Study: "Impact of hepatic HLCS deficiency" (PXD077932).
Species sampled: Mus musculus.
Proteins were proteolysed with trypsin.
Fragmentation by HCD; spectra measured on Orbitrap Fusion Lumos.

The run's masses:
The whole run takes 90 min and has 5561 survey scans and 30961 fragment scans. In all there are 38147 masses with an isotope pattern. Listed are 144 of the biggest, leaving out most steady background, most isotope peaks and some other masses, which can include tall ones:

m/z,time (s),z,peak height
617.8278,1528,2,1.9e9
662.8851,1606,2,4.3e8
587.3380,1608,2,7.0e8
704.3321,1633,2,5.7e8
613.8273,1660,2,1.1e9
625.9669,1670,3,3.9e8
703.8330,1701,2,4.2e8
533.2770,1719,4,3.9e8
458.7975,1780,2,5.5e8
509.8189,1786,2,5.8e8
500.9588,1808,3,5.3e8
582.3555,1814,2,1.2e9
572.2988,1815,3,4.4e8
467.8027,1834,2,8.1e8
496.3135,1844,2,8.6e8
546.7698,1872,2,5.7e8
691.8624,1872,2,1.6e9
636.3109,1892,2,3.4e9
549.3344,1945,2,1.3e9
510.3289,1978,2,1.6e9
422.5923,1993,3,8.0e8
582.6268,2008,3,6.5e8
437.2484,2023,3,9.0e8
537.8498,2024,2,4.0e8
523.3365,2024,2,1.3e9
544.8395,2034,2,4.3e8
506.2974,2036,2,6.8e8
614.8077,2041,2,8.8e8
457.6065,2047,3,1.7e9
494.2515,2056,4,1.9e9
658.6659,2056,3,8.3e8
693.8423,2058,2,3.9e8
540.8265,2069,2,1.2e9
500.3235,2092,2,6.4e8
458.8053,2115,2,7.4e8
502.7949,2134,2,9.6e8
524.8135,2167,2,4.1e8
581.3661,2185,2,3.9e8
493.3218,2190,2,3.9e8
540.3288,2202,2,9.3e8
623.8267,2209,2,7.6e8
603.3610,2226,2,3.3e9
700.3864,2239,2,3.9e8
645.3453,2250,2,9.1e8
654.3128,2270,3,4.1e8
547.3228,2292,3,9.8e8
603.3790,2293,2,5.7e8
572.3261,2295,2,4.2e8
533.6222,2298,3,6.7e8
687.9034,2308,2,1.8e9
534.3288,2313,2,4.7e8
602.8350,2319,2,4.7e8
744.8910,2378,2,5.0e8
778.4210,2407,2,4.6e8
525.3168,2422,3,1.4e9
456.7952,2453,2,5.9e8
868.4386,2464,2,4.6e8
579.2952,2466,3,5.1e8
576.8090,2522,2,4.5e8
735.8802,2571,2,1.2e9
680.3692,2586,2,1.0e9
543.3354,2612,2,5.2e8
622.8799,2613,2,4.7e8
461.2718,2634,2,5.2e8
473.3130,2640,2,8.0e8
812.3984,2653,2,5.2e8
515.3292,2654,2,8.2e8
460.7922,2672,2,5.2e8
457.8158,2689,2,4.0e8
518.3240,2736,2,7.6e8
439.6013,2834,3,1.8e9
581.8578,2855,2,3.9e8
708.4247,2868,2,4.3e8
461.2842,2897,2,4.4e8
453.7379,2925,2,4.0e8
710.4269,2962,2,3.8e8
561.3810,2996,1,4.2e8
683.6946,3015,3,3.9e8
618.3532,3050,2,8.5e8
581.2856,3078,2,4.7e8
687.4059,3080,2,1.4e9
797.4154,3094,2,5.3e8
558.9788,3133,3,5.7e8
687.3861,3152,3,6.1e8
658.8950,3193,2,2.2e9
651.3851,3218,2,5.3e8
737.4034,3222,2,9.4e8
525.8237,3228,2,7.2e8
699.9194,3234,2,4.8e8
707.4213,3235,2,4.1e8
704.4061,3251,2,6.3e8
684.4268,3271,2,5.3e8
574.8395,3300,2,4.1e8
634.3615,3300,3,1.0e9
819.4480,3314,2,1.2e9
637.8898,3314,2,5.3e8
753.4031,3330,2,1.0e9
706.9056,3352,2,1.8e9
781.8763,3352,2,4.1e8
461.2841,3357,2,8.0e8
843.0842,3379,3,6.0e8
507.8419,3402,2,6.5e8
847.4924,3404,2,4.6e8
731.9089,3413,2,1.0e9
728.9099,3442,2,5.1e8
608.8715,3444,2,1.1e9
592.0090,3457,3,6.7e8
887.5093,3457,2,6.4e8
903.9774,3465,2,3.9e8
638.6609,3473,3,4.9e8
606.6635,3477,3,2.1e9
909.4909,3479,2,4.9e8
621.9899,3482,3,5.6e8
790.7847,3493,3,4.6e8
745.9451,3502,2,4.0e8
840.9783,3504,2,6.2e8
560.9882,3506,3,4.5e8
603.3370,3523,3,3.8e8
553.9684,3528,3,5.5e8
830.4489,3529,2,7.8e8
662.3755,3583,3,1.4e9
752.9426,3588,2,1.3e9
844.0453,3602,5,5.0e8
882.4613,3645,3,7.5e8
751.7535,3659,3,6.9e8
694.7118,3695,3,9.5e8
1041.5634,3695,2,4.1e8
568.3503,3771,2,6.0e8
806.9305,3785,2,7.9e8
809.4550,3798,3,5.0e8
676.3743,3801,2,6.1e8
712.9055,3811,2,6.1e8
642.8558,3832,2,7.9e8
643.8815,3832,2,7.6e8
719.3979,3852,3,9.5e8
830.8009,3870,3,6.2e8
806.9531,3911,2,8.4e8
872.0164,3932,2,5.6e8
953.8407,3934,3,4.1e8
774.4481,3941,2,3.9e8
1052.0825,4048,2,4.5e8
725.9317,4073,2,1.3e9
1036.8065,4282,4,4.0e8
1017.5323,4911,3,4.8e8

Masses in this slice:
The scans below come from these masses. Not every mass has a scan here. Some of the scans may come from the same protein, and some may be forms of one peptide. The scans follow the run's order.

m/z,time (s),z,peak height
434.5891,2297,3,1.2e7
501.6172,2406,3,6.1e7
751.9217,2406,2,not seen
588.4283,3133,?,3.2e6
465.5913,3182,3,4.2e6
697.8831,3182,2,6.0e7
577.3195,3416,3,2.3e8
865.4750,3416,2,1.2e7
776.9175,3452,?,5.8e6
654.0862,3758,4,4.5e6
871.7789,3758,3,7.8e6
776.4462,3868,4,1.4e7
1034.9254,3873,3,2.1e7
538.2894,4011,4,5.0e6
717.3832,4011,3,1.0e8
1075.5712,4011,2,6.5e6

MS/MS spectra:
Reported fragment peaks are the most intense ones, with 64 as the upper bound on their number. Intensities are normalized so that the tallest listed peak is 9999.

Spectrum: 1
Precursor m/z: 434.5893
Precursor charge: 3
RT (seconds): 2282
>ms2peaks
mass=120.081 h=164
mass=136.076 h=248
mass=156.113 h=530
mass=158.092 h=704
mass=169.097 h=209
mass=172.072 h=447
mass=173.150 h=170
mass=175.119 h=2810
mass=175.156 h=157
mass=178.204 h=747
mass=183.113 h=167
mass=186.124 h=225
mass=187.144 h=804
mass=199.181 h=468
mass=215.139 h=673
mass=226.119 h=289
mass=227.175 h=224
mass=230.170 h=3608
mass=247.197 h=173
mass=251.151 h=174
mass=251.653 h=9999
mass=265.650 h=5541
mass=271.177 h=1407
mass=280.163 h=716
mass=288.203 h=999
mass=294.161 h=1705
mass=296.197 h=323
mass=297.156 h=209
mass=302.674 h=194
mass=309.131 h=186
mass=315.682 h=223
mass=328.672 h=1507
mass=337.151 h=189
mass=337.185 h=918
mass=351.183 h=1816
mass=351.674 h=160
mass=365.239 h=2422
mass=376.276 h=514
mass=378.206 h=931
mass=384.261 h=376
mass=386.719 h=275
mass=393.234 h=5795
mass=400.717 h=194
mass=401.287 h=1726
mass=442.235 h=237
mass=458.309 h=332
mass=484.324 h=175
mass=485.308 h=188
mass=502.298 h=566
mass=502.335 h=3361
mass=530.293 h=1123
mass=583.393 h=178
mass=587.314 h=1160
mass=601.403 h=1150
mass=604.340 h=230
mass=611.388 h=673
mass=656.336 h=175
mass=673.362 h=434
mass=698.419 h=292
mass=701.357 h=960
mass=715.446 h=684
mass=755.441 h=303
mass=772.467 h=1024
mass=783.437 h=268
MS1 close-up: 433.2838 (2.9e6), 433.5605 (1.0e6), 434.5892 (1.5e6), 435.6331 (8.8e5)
Candidate: (tmt)-YHGNVTLLR [confident]
From: Fatty acid synthase (Fasn, P19096)
Ion assignments:
- immonium Y, 136.076
- y(1)-NH3, 158.092
- internal-GN, 172.072
- y(1), 175.119
- internal-TL-CO, 187.144
- internal-LL-CO, 199.181
- internal-TL, 215.139
- internal-LL, 227.175
- intact tag, 230.170
- b(2)++, 265.650
- y(2)-NH3, 271.177
- y(2), 288.203
- b(3)++, 294.161
- internal-HGN, 309.131
- b(4)++, 351.183
- a(1), 365.239
- y(3)-NH3, 384.261
- b(1), 393.234
- b(5)++, 400.717
- y(3), 401.287
- b(6)-H2O++, 442.235
- y(4)-H2O, 484.324
- y(4)-NH3, 485.308
- a(2), 502.298
- y(4), 502.335
- b(2), 530.293
- y(5)-H2O, 583.393
- b(3), 587.314
- y(5), 601.403
- a(4), 673.362
- y(6)-NH3, 698.419
- b(4), 701.357
- y(6), 715.446
- y(7)-NH3, 755.441
- y(7), 772.467

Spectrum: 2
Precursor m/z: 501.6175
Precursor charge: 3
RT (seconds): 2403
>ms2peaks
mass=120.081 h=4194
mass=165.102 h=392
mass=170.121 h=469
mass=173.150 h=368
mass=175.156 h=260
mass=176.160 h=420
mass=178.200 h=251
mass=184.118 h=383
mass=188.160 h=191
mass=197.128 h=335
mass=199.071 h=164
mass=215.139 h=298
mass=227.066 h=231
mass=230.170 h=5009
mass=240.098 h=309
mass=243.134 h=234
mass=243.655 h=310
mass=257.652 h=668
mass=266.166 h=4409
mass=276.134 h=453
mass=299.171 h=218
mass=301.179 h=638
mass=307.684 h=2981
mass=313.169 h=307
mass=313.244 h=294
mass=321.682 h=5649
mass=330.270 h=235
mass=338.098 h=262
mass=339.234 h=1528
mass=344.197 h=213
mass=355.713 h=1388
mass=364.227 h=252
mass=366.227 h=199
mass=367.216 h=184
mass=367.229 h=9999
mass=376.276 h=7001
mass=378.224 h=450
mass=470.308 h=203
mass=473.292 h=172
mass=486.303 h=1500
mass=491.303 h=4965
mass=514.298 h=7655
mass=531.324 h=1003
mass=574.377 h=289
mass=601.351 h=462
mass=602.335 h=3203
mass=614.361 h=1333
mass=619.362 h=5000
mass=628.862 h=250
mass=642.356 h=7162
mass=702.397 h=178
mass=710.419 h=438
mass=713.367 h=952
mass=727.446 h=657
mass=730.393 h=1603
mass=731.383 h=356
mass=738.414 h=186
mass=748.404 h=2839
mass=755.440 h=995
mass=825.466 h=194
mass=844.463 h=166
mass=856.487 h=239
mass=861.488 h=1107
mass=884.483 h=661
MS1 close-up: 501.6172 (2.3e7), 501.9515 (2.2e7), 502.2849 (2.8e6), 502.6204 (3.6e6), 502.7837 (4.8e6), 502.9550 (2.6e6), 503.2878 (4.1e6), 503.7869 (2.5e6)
Candidate: (tmt)-HFQLEQDK(tmt) [confident]
From: Fatty acid synthase (Fasn, P19096)
Ion assignments:
- immonium F, 120.081
- b(1)++, 184.118
- internal-LE-CO, 215.139
- intact tag, 230.170
- internal-LE, 243.134
- b(2)++, 257.652
- internal-FQ, 276.134
- y(3)-H2O++, 301.179
- b(3)-NH3++, 313.169
- b(3)++, 321.682
- a(1), 339.234
- b(1), 367.229
- y(1), 376.276
- b(4)++, 378.224
- y(2)-H2O, 473.292
- a(2), 486.303
- y(2), 491.303
- b(2), 514.298
- y(3)-H2O, 601.351
- y(3)-NH3, 602.335
- a(3), 614.361
- y(3), 619.362
- b(3), 642.356
- a(4), 727.446
- y(4)-H2O, 730.393
- y(4)-NH3, 731.383
- b(4)-NH3, 738.414
- y(4), 748.404
- b(4), 755.440
- y(5)-NH3, 844.463
- a(5), 856.487
- y(5), 861.488
- b(5), 884.483

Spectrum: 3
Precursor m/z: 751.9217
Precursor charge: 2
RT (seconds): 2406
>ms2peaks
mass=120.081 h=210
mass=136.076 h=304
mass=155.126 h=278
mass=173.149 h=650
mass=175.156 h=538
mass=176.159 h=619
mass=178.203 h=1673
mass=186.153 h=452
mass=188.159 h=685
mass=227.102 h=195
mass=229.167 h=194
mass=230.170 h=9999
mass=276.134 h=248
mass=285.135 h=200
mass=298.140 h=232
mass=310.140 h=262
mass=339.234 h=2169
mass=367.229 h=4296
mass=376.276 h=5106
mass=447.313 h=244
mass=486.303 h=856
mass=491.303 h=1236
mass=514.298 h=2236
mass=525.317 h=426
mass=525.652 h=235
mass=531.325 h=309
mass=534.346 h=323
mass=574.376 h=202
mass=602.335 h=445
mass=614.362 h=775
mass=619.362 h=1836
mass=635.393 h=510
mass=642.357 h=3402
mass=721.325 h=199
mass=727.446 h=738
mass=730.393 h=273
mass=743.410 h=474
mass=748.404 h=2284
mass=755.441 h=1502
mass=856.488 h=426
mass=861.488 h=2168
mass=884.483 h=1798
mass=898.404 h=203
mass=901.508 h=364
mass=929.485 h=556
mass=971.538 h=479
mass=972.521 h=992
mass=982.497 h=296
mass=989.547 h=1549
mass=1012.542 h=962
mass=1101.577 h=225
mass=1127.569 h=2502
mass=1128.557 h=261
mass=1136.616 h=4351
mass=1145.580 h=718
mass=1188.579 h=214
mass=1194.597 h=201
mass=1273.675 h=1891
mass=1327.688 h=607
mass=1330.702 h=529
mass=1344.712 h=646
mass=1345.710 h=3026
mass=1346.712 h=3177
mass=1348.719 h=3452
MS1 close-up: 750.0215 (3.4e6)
The same neutral mass as scan 2, at another charge and at about the same time. The peaks in common include that scan's b(3), b(4), b(5), y(1), y(2), y(3), y(4) and y(5).
Candidate: (tmt)-HFQLEQDK(tmt) [confident]
From: Fatty acid synthase (Fasn, P19096)
Ion assignments:
- immonium F, 120.081
- intact tag, 230.170
- internal-FQ, 276.134
- a(1), 339.234
- b(1), 367.229
- y(1), 376.276
- a(2), 486.303
- y(2), 491.303
- b(2), 514.298
- y(3)-NH3, 602.335
- a(3), 614.362
- y(3), 619.362
- b(3), 642.357
- a(4), 727.446
- y(4)-H2O, 730.393
- p-NH3++, 743.410
- y(4), 748.404
- b(4), 755.441
- a(5), 856.488
- y(5), 861.488
- b(5), 884.483
- y(6)-H2O, 971.538
- y(6)-NH3, 972.521
- y(6), 989.547
- b(6), 1012.542
- b(7), 1127.569
- y(7), 1136.616

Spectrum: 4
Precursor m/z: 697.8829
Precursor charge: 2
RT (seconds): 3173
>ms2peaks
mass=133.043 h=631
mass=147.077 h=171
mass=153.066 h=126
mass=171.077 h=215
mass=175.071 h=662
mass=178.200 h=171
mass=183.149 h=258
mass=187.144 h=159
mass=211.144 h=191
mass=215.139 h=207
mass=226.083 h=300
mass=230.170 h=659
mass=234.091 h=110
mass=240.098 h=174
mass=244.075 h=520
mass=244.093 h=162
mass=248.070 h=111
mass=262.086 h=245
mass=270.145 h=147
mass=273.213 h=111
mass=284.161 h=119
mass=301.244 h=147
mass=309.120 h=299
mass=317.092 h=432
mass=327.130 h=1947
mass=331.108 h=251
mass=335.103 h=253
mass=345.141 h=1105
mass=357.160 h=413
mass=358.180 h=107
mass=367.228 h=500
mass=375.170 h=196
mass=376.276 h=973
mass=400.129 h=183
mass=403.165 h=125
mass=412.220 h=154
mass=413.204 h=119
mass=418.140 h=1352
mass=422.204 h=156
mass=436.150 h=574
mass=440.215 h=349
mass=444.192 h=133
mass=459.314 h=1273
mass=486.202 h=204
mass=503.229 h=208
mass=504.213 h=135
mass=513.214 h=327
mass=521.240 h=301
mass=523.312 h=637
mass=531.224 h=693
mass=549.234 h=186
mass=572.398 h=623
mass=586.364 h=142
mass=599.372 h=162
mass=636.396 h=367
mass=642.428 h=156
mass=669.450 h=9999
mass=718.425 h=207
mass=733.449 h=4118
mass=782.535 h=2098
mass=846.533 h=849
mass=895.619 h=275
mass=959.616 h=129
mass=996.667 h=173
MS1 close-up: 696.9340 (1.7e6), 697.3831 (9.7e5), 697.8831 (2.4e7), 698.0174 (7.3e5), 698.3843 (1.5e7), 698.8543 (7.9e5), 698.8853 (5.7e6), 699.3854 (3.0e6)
Candidate: SSC(cam)TIIPLM(ox)K(tmt) [confident]
From: Fatty acid synthase (Fasn, P19096)
Ion assignments:
- immonium C(cam), 133.043
- a(2), 147.077
- b(2), 175.071
- intact tag, 230.170
- b(3)-H2O, 317.092
- b(3), 335.103
- internal-C(cam)TI-H2O, 357.160
- internal-PLM(ox), 358.180
- internal-C(cam)TI, 375.170
- y(1), 376.276
- b(4)-H2O, 418.140
- b(4), 436.150
- y(2)-CH4SO, 459.314
- a(5), 521.240
- y(2), 523.312
- b(5)-H2O, 531.224
- b(5), 549.234
- y(3)-CH4SO, 572.398
- y(3), 636.396
- y(4)-CH4SO, 669.450
- y(4), 733.449
- y(5)-CH4SO, 782.535
- y(5), 846.533
- y(6)-CH4SO, 895.619
- y(6), 959.616
- y(7)-CH4SO, 996.667

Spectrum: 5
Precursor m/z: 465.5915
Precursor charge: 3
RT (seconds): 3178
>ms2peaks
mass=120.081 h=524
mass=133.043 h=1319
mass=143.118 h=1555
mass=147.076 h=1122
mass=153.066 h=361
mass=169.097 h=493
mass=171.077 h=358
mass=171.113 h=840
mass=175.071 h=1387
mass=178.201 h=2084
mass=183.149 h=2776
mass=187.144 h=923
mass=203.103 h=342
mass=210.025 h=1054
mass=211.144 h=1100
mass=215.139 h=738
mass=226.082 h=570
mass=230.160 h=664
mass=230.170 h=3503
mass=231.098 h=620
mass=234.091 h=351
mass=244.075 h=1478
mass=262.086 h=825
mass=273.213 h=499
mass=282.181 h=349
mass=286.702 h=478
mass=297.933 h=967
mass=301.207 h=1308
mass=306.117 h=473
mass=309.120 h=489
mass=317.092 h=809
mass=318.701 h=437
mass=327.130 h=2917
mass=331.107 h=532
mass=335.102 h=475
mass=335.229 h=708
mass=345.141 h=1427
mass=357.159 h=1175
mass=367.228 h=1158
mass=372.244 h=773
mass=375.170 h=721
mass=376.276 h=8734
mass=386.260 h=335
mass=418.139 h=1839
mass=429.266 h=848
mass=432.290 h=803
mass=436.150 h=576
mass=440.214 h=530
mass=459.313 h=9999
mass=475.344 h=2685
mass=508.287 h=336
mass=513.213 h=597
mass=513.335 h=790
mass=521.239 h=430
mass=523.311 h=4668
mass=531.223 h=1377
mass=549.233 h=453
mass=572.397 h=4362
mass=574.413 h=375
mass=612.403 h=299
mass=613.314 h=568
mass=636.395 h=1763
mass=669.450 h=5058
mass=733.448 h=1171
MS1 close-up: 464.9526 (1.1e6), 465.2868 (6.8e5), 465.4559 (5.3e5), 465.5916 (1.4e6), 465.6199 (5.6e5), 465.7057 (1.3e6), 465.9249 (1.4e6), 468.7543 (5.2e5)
Same neutral mass as scan 4, at another charge and at about the same time. The peaks in common include that scan's b(2), b(3), b(4), b(5), y(1), y(2), y(3) and y(4).
Candidate: SSC(cam)TIIPLM(ox)K(tmt) [confident]
From: Fatty acid synthase (Fasn, P19096)
Ion assignments:
- immonium C(cam), 133.043
- a(2), 147.076
- b(2), 175.071
- intact tag, 230.170
- y(3)-CH4SO++, 286.702
- b(3)-H2O, 317.092
- y(3)++, 318.701
- b(3), 335.102
- y(4)-CH4SO++, 335.229
- internal-C(cam)TI-H2O, 357.159
- y(4)++, 367.228
- internal-C(cam)TI, 375.170
- y(1), 376.276
- b(4)-H2O, 418.139
- b(4), 436.150
- y(2)-CH4SO, 459.313
- a(5), 521.239
- y(2), 523.311
- b(5)-H2O, 531.223
- b(5), 549.233
- y(3)-CH4SO, 572.397
- y(3), 636.395
- y(4)-CH4SO, 669.450
- y(4), 733.448

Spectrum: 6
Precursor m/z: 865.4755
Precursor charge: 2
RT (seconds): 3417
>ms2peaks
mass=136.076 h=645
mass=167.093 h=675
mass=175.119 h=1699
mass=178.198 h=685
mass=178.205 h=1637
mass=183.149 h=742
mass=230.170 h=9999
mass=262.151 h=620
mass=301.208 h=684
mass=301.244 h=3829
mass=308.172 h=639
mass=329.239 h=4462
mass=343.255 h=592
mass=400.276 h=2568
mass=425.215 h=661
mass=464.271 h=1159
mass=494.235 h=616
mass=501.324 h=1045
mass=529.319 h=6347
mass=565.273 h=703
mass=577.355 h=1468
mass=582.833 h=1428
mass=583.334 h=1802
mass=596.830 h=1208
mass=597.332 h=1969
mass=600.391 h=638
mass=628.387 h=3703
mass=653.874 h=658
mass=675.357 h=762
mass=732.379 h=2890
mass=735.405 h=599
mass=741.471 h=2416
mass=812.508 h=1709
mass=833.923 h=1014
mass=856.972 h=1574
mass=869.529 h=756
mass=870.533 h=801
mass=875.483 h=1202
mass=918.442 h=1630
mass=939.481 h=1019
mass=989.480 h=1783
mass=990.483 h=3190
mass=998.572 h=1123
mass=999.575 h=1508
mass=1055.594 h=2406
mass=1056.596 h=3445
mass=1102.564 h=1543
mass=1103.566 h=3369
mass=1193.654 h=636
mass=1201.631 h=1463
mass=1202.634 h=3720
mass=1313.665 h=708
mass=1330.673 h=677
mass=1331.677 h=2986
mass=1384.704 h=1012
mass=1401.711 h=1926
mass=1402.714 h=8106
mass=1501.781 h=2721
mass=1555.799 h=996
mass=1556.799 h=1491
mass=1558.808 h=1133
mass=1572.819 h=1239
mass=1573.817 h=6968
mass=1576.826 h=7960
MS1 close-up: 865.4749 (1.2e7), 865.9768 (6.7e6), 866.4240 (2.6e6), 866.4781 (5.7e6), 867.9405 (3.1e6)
Candidate: (tmt)-VAEVLAGEGHLYSR [confident]
From: Fatty acid synthase (Fasn, P19096)
Ion assignments:
- immonium Y, 136.076
- y(1), 175.119
- intact tag, 230.170
- y(2), 262.151
- a(1), 301.244
- internal-GHL, 308.172
- b(1), 329.239
- b(2), 400.276
- y(3), 425.215
- a(3), 501.324
- b(3), 529.319
- b(10)++, 596.830
- a(4), 600.391
- b(4), 628.387
- y(5), 675.357
- y(6), 732.379
- b(5), 741.471
- b(6), 812.508
- b(7), 869.529
- b(7) M+1, 870.533
- y(8), 918.442
- y(9), 989.480
- b(8), 998.572
- b(9), 1055.594
- y(10), 1102.564
- y(11), 1201.631
- y(12), 1330.673
- y(13), 1401.711

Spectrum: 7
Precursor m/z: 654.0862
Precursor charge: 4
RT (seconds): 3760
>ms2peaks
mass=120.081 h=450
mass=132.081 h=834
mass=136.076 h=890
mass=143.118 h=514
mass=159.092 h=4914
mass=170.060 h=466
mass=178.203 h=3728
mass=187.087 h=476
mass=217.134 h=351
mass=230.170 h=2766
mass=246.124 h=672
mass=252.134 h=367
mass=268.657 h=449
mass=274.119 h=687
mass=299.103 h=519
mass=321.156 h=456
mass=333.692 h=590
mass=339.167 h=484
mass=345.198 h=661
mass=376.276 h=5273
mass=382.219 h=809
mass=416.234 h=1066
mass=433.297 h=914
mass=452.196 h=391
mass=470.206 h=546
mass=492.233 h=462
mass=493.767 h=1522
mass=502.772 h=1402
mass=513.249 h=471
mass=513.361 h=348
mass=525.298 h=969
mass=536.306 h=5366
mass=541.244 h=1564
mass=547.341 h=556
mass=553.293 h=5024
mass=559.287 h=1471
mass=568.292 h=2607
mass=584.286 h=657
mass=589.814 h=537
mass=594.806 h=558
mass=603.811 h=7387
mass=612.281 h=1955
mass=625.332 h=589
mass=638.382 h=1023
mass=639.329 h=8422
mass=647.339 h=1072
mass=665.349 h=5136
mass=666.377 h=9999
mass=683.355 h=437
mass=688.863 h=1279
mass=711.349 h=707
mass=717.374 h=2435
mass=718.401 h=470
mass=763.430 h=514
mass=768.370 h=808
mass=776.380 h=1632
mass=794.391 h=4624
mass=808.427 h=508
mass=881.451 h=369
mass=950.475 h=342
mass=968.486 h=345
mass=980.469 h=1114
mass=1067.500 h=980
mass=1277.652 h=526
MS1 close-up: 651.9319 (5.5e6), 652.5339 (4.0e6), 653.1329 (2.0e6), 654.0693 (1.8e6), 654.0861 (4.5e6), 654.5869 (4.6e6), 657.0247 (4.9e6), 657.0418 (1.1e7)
Candidate: (tmt)-DAHLPPGSMAAVGLSWEEC(cam)K(tmt) [confident]
From: Fatty acid synthase (Fasn, P19096)
Ion assignments:
- immonium W, 159.092
- intact tag, 230.170
- internal-SW-CO, 246.124
- internal-PPG, 252.134
- y(2)++, 268.657
- internal-SW, 274.119
- b(4)++, 333.692
- internal-PPGS, 339.167
- b(1), 345.198
- y(1), 376.276
- b(5)++, 382.219
- b(2), 416.234
- internal-PPGSM, 470.206
- b(8)-H2O++, 493.767
- b(8)++, 502.772
- a(3), 525.298
- y(2), 536.306
- internal-PPGSMA, 541.244
- b(3), 553.293
- b(9)-H2O++, 559.287
- b(9)++, 568.292
- b(10)-H2O++, 594.806
- b(10)++, 603.811
- a(4), 638.382
- b(11)++, 639.329
- y(3)-H2O, 647.339
- y(3), 665.349
- b(4), 666.377
- b(12)++, 688.863
- b(13)++, 717.374
- b(5), 763.430
- y(4)-H2O, 776.380
- y(4), 794.391
- b(15)-H2O++, 808.427
- y(5), 980.469
- y(6), 1067.500
- b(11), 1277.652

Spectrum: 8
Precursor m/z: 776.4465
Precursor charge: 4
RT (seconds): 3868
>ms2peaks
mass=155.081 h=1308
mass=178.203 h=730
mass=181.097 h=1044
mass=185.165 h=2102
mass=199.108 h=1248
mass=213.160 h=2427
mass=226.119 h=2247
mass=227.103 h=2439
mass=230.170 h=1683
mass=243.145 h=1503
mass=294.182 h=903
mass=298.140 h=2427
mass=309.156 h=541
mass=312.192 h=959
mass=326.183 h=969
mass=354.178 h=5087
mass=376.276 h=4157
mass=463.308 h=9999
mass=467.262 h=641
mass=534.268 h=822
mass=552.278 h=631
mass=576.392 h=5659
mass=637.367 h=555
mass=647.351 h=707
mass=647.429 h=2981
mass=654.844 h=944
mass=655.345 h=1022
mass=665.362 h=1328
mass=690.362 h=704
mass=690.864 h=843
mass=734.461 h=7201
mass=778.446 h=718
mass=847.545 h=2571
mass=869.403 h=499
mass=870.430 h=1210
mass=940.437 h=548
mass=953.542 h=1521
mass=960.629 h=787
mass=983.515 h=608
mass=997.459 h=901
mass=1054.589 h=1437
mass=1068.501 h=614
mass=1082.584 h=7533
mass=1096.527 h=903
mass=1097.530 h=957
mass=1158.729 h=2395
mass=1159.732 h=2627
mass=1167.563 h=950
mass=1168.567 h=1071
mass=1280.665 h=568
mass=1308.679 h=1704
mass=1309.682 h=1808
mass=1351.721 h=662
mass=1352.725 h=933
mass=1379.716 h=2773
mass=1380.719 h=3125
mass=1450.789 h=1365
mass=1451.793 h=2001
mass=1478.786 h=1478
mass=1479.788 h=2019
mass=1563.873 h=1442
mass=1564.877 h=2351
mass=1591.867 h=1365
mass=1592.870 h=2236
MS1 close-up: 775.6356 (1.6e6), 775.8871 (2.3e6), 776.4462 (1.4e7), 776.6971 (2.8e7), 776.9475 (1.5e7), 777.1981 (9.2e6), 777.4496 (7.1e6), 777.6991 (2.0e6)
Candidate: VLVQVREEEPEAVLPGAQPTLISAISK(tmt) [confident]
From: Fatty acid synthase (Fasn, P19096)
Ion assignments:
- internal-PG, 155.081
- internal-PT-H2O, 181.097
- a(2), 185.165
- internal-PT, 199.108
- b(2), 213.160
- internal-QP, 226.119
- internal-EP, 227.103
- intact tag, 230.170
- internal-PTL-H2O, 294.182
- internal-PEA, 298.140
- internal-PTL, 312.192
- internal-PGAQ, 354.178
- y(1), 376.276
- y(2), 463.308
- internal-PGAQPT, 552.278
- y(3), 576.392
- y(4), 647.429
- b(11)++, 654.844
- b(11)++ M+1, 655.345
- b(12)++, 690.362
- b(12)++ M+1, 690.864
- y(5), 734.461
- y(6), 847.545
- b(8), 953.542
- y(7), 960.629
- a(9), 1054.589
- b(9), 1082.584
- y(9), 1158.729
- y(9) M+1, 1159.732
- b(11), 1308.679
- b(11) M+1, 1309.682
- a(12), 1351.721
- a(12) M+1, 1352.725
- b(12), 1379.716
- b(12) M+1, 1380.719
- a(13), 1450.789
- a(13) M+1, 1451.793
- b(13), 1478.786
- b(13) M+1, 1479.788
- a(14), 1563.873
- a(14) M+1, 1564.877
- b(14), 1591.867
- b(14) M+1, 1592.870

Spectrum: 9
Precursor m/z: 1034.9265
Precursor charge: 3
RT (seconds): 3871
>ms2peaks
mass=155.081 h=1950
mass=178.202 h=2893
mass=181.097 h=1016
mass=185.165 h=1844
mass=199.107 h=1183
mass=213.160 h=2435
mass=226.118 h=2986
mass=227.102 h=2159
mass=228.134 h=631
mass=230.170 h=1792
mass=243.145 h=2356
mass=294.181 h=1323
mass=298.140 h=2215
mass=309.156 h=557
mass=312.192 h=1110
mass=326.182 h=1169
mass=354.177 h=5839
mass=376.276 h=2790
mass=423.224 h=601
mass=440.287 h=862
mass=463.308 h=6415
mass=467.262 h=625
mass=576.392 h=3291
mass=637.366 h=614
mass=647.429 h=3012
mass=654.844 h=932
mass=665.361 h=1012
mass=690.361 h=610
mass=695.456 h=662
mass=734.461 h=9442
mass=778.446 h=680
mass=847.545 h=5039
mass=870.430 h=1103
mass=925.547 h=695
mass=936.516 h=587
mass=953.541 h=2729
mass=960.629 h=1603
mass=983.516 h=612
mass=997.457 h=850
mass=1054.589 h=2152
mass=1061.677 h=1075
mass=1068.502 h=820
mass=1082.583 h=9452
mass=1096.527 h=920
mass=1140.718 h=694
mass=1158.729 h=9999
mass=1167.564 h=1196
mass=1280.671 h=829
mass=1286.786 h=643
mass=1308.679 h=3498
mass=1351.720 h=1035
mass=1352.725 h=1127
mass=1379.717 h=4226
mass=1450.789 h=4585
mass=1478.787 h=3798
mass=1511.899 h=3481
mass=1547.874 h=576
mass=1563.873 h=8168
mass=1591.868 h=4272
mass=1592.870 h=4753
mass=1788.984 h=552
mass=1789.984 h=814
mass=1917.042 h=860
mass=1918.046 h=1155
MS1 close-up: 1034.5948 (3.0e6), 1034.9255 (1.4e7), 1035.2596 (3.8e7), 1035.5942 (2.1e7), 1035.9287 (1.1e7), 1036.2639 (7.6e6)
The same neutral mass as scan 8, in a different charge state and at about the same time. The peaks in common include scan 8's y(1), y(2), y(3), y(4), y(5), y(6), y(7) and y(9).
Candidate: VLVQVREEEPEAVLPGAQPTLISAISK(tmt) [confident]
From: Fatty acid synthase (Fasn, P19096)
Ion assignments:
- internal-PG, 155.081
- internal-PT-H2O, 181.097
- a(2), 185.165
- internal-PT, 199.107
- b(2), 213.160
- internal-QP, 226.118
- internal-EP, 227.102
- internal-VQ, 228.134
- intact tag, 230.170
- internal-PTL-H2O, 294.181
- internal-PEA, 298.140
- internal-PTL, 312.192
- internal-PGAQ, 354.177
- y(1), 376.276
- b(4), 440.287
- y(2), 463.308
- y(3), 576.392
- y(4), 647.429
- b(11)++, 654.844
- b(12)++, 690.361
- b(6), 695.456
- y(5), 734.461
- y(6), 847.545
- a(8), 925.547
- b(8)-NH3, 936.516
- b(8), 953.541
- y(7), 960.629
- a(9), 1054.589
- y(8), 1061.677
- b(9), 1082.583
- y(9)-H2O, 1140.718
- y(9), 1158.729
- y(10), 1286.786
- b(11), 1308.679
- a(12), 1351.720
- a(12) M+1, 1352.725
- b(12), 1379.717
- a(13), 1450.789
- b(13), 1478.787
- y(13), 1511.899
- a(14), 1563.873
- b(14), 1591.868
- b(14) M+1, 1592.870

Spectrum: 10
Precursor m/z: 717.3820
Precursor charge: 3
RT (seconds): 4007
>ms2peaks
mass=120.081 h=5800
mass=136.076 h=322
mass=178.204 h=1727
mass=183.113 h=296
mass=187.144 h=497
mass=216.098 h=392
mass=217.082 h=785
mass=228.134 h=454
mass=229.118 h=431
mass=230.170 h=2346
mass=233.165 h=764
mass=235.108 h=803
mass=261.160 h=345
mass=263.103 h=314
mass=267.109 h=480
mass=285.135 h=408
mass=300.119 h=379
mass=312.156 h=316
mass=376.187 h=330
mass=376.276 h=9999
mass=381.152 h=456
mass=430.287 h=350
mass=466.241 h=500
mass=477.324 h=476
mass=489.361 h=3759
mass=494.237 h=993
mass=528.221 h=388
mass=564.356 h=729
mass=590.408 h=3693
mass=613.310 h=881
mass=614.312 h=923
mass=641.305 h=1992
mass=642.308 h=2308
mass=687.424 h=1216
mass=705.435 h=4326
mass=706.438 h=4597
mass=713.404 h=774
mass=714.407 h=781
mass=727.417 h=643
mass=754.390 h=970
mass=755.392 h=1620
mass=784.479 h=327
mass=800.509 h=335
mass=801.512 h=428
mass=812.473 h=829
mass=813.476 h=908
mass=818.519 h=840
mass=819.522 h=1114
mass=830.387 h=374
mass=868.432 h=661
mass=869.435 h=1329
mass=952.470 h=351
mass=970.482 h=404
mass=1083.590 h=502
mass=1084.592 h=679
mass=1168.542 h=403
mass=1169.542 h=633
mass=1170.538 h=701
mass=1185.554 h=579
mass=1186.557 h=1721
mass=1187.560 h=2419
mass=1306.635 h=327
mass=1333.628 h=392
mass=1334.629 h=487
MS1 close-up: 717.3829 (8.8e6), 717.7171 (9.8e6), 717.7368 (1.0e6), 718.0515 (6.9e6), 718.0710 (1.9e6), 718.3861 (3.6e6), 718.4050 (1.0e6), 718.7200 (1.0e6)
Candidate: LNEHFLNTTDFLDTIK(tmt) [confident]
From: Isocitrate dehydrogenase [NADP], mitochondrial (Idh2, P54071)
Ion assignments:
- immonium F, 120.081
- internal-NT, 216.098
- internal-TD, 217.082
- b(2), 228.134
- internal-LD, 229.118
- intact tag, 230.170
- internal-FL-CO, 233.165
- internal-DF-CO, 235.108
- internal-FL, 261.160
- internal-DF, 263.103
- internal-EH, 267.109
- internal-HF, 285.135
- internal-DFL, 376.187
- y(1), 376.276
- internal-NEH, 381.152
- a(4), 466.241
- y(2), 489.361
- b(4), 494.237
- internal-NEHF, 528.221
- y(3), 590.408
- a(5), 613.310
- b(5), 641.305
- y(4)-H2O, 687.424
- y(4), 705.435
- b(6), 754.390
- y(5)-H2O, 800.509
- y(5), 818.519
- b(7), 868.432
- b(10), 1185.554

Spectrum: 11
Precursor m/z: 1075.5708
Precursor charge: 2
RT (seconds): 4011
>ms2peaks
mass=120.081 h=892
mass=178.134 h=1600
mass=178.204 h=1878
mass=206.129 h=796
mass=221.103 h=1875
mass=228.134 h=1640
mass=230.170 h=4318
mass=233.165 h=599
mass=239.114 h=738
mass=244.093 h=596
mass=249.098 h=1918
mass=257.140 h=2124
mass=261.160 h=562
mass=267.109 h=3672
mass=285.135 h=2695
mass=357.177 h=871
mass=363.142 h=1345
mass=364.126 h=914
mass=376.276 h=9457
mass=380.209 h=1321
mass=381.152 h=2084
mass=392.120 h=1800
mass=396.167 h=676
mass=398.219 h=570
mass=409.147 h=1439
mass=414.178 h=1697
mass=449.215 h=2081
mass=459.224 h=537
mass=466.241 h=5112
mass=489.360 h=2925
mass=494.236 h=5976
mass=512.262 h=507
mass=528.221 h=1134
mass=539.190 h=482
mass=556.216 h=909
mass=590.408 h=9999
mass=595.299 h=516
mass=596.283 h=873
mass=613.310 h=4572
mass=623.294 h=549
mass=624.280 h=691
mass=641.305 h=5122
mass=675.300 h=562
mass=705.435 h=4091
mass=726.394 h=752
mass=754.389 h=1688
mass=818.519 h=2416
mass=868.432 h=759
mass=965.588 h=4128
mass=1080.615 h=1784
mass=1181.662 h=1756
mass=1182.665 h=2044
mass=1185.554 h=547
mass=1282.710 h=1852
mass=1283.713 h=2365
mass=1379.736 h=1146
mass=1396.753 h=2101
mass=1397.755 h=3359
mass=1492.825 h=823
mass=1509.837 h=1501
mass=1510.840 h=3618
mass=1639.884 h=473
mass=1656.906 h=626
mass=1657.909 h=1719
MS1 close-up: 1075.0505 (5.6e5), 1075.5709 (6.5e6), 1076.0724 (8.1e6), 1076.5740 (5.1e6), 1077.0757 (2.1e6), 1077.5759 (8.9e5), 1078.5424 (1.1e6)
The same neutral mass as scan 10, in a different charge state and at about the same time. Shared peaks include scan 10's b(6), b(7), b(10), y(1), y(2), y(3), y(4) and y(5).
Candidate: LNEHFLNTTDFLDTIK(tmt) [confident]
From: Isocitrate dehydrogenase [NADP], mitochondrial (Idh2, P54071)
Ion assignments:
- immonium F, 120.081
- b(2), 228.134
- intact tag, 230.170
- internal-FL-CO, 233.165
- internal-EH-CO, 239.114
- internal-NE, 244.093
- internal-EH-H2O, 249.098
- internal-HF-CO, 257.140
- internal-FL, 261.160
- internal-EH, 267.109
- internal-HF, 285.135
- b(3), 357.177
- internal-NEH-H2O, 363.142
- y(1), 376.276
- internal-NEH, 381.152
- internal-EHF-H2O, 396.167
- internal-HFL, 398.219
- internal-EHF, 414.178
- a(4), 466.241
- y(2), 489.360
- b(4), 494.236
- internal-HFLN, 512.262
- internal-NEHF, 528.221
- y(3), 590.408
- a(5), 613.310
- b(5)-H2O, 623.294
- b(5)-NH3, 624.280
- b(5), 641.305
- y(4), 705.435
- a(6), 726.394
- b(6), 754.389
- y(5), 818.519
- b(7), 868.432
- y(6), 965.588
- y(7), 1080.615
- y(8), 1181.662
- y(8) M+1, 1182.665
- b(10), 1185.554
- y(9), 1282.710
- y(9) M+1, 1283.713
- y(10)-NH3, 1379.736
- y(10), 1396.753
- y(10) M+1, 1397.755
- y(11), 1509.837
- y(12)-NH3, 1639.884
- y(12), 1656.906

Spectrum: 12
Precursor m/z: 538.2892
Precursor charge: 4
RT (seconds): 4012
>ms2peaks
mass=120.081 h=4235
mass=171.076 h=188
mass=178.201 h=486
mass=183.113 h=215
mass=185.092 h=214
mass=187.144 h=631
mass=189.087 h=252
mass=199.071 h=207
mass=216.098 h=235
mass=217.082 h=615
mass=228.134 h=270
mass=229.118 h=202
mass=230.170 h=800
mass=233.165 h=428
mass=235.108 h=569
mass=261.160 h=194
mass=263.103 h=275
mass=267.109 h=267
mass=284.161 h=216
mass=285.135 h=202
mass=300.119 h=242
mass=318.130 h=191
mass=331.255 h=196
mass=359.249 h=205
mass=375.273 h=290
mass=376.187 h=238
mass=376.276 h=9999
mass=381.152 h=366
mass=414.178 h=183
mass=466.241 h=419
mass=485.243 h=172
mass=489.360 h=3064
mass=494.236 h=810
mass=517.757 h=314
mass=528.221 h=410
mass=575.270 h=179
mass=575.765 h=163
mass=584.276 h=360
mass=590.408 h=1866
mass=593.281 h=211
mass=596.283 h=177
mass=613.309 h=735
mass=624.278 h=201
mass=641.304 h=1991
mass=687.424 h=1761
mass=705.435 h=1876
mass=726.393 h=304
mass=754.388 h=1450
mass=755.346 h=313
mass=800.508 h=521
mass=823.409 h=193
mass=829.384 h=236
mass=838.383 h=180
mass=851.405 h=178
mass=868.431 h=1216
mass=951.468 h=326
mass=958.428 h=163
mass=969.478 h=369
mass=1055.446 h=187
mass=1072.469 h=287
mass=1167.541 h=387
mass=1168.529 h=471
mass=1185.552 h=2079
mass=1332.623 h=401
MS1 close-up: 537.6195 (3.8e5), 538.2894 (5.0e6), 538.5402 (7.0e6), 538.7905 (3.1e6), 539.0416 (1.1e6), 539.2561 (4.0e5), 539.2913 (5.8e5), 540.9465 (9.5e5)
The same neutral mass as scan 11, at another charge and at about the same time. Shared peaks include scan 11's b(5), b(6), b(7), b(10), y(1), y(2), y(3) and y(4).
Candidate: LNEHFLNTTDFLDTIK(tmt) [confident]
From: Isocitrate dehydrogenase [NADP], mitochondrial (Idh2, P54071)
Ion assignments:
- immonium F, 120.081
- internal-TD-CO, 189.087
- internal-TD-H2O, 199.071
- internal-NT, 216.098
- internal-TD, 217.082
- b(2), 228.134
- internal-LD, 229.118
- intact tag, 230.170
- internal-FL-CO, 233.165
- internal-DF-CO, 235.108
- internal-FL, 261.160
- internal-DF, 263.103
- internal-EH, 267.109
- internal-HF, 285.135
- internal-TTD-H2O, 300.119
- internal-TTD, 318.130
- y(1)-NH3, 359.249
- internal-DFL, 376.187
- y(1), 376.276
- internal-NEH, 381.152
- internal-EHF, 414.178
- a(4), 466.241
- b(8)++, 485.243
- y(2), 489.360
- b(4), 494.236
- internal-NEHF, 528.221
- b(10)-H2O++, 584.276
- y(3), 590.408
- b(10)++, 593.281
- a(5), 613.309
- b(5)-NH3, 624.278
- b(5), 641.304
- y(4)-H2O, 687.424
- y(4), 705.435
- a(6), 726.393
- b(6), 754.388
- y(5)-H2O, 800.508
- b(7)-NH3, 851.405
- b(7), 868.431
- b(8)-H2O, 951.468
- b(8), 969.478
- b(10)-H2O, 1167.541
- b(10)-NH3, 1168.529
- b(10), 1185.552
- b(11), 1332.623

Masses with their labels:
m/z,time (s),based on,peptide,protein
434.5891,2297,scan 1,(tmt)-YHGNVTLLR,Fasn
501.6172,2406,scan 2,(tmt)-HFQLEQDK(tmt),Fasn
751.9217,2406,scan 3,(tmt)-HFQLEQDK(tmt),Fasn
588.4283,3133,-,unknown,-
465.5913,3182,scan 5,SSC(cam)TIIPLM(ox)K(tmt),Fasn
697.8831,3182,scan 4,SSC(cam)TIIPLM(ox)K(tmt),Fasn
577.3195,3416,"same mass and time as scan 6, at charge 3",(tmt)-VAEVLAGEGHLYSR,Fasn
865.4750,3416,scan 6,(tmt)-VAEVLAGEGHLYSR,Fasn
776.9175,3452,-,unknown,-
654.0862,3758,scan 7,(tmt)-DAHLPPGSMAAVGLSWEEC(cam)K(tmt),Fasn
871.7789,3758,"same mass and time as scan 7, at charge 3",(tmt)-DAHLPPGSMAAVGLSWEEC(cam)K(tmt),Fasn
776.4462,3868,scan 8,VLVQVREEEPEAVLPGAQPTLISAISK(tmt),Fasn
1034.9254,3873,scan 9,VLVQVREEEPEAVLPGAQPTLISAISK(tmt),Fasn
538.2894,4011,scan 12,LNEHFLNTTDFLDTIK(tmt),Idh2
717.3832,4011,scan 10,LNEHFLNTTDFLDTIK(tmt),Idh2
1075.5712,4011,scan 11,LNEHFLNTTDFLDTIK(tmt),Idh2

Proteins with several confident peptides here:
- Scans 1, 2, 3, 4, 5, 6, 7, 8 and 9: 6 peptides of Fatty acid synthase (Fasn, P19096). These scans cover residues 612-631, 777-786, 1237-1250, 1509-1516, 1845-1871 and 2432-2440 of its 2504 residues.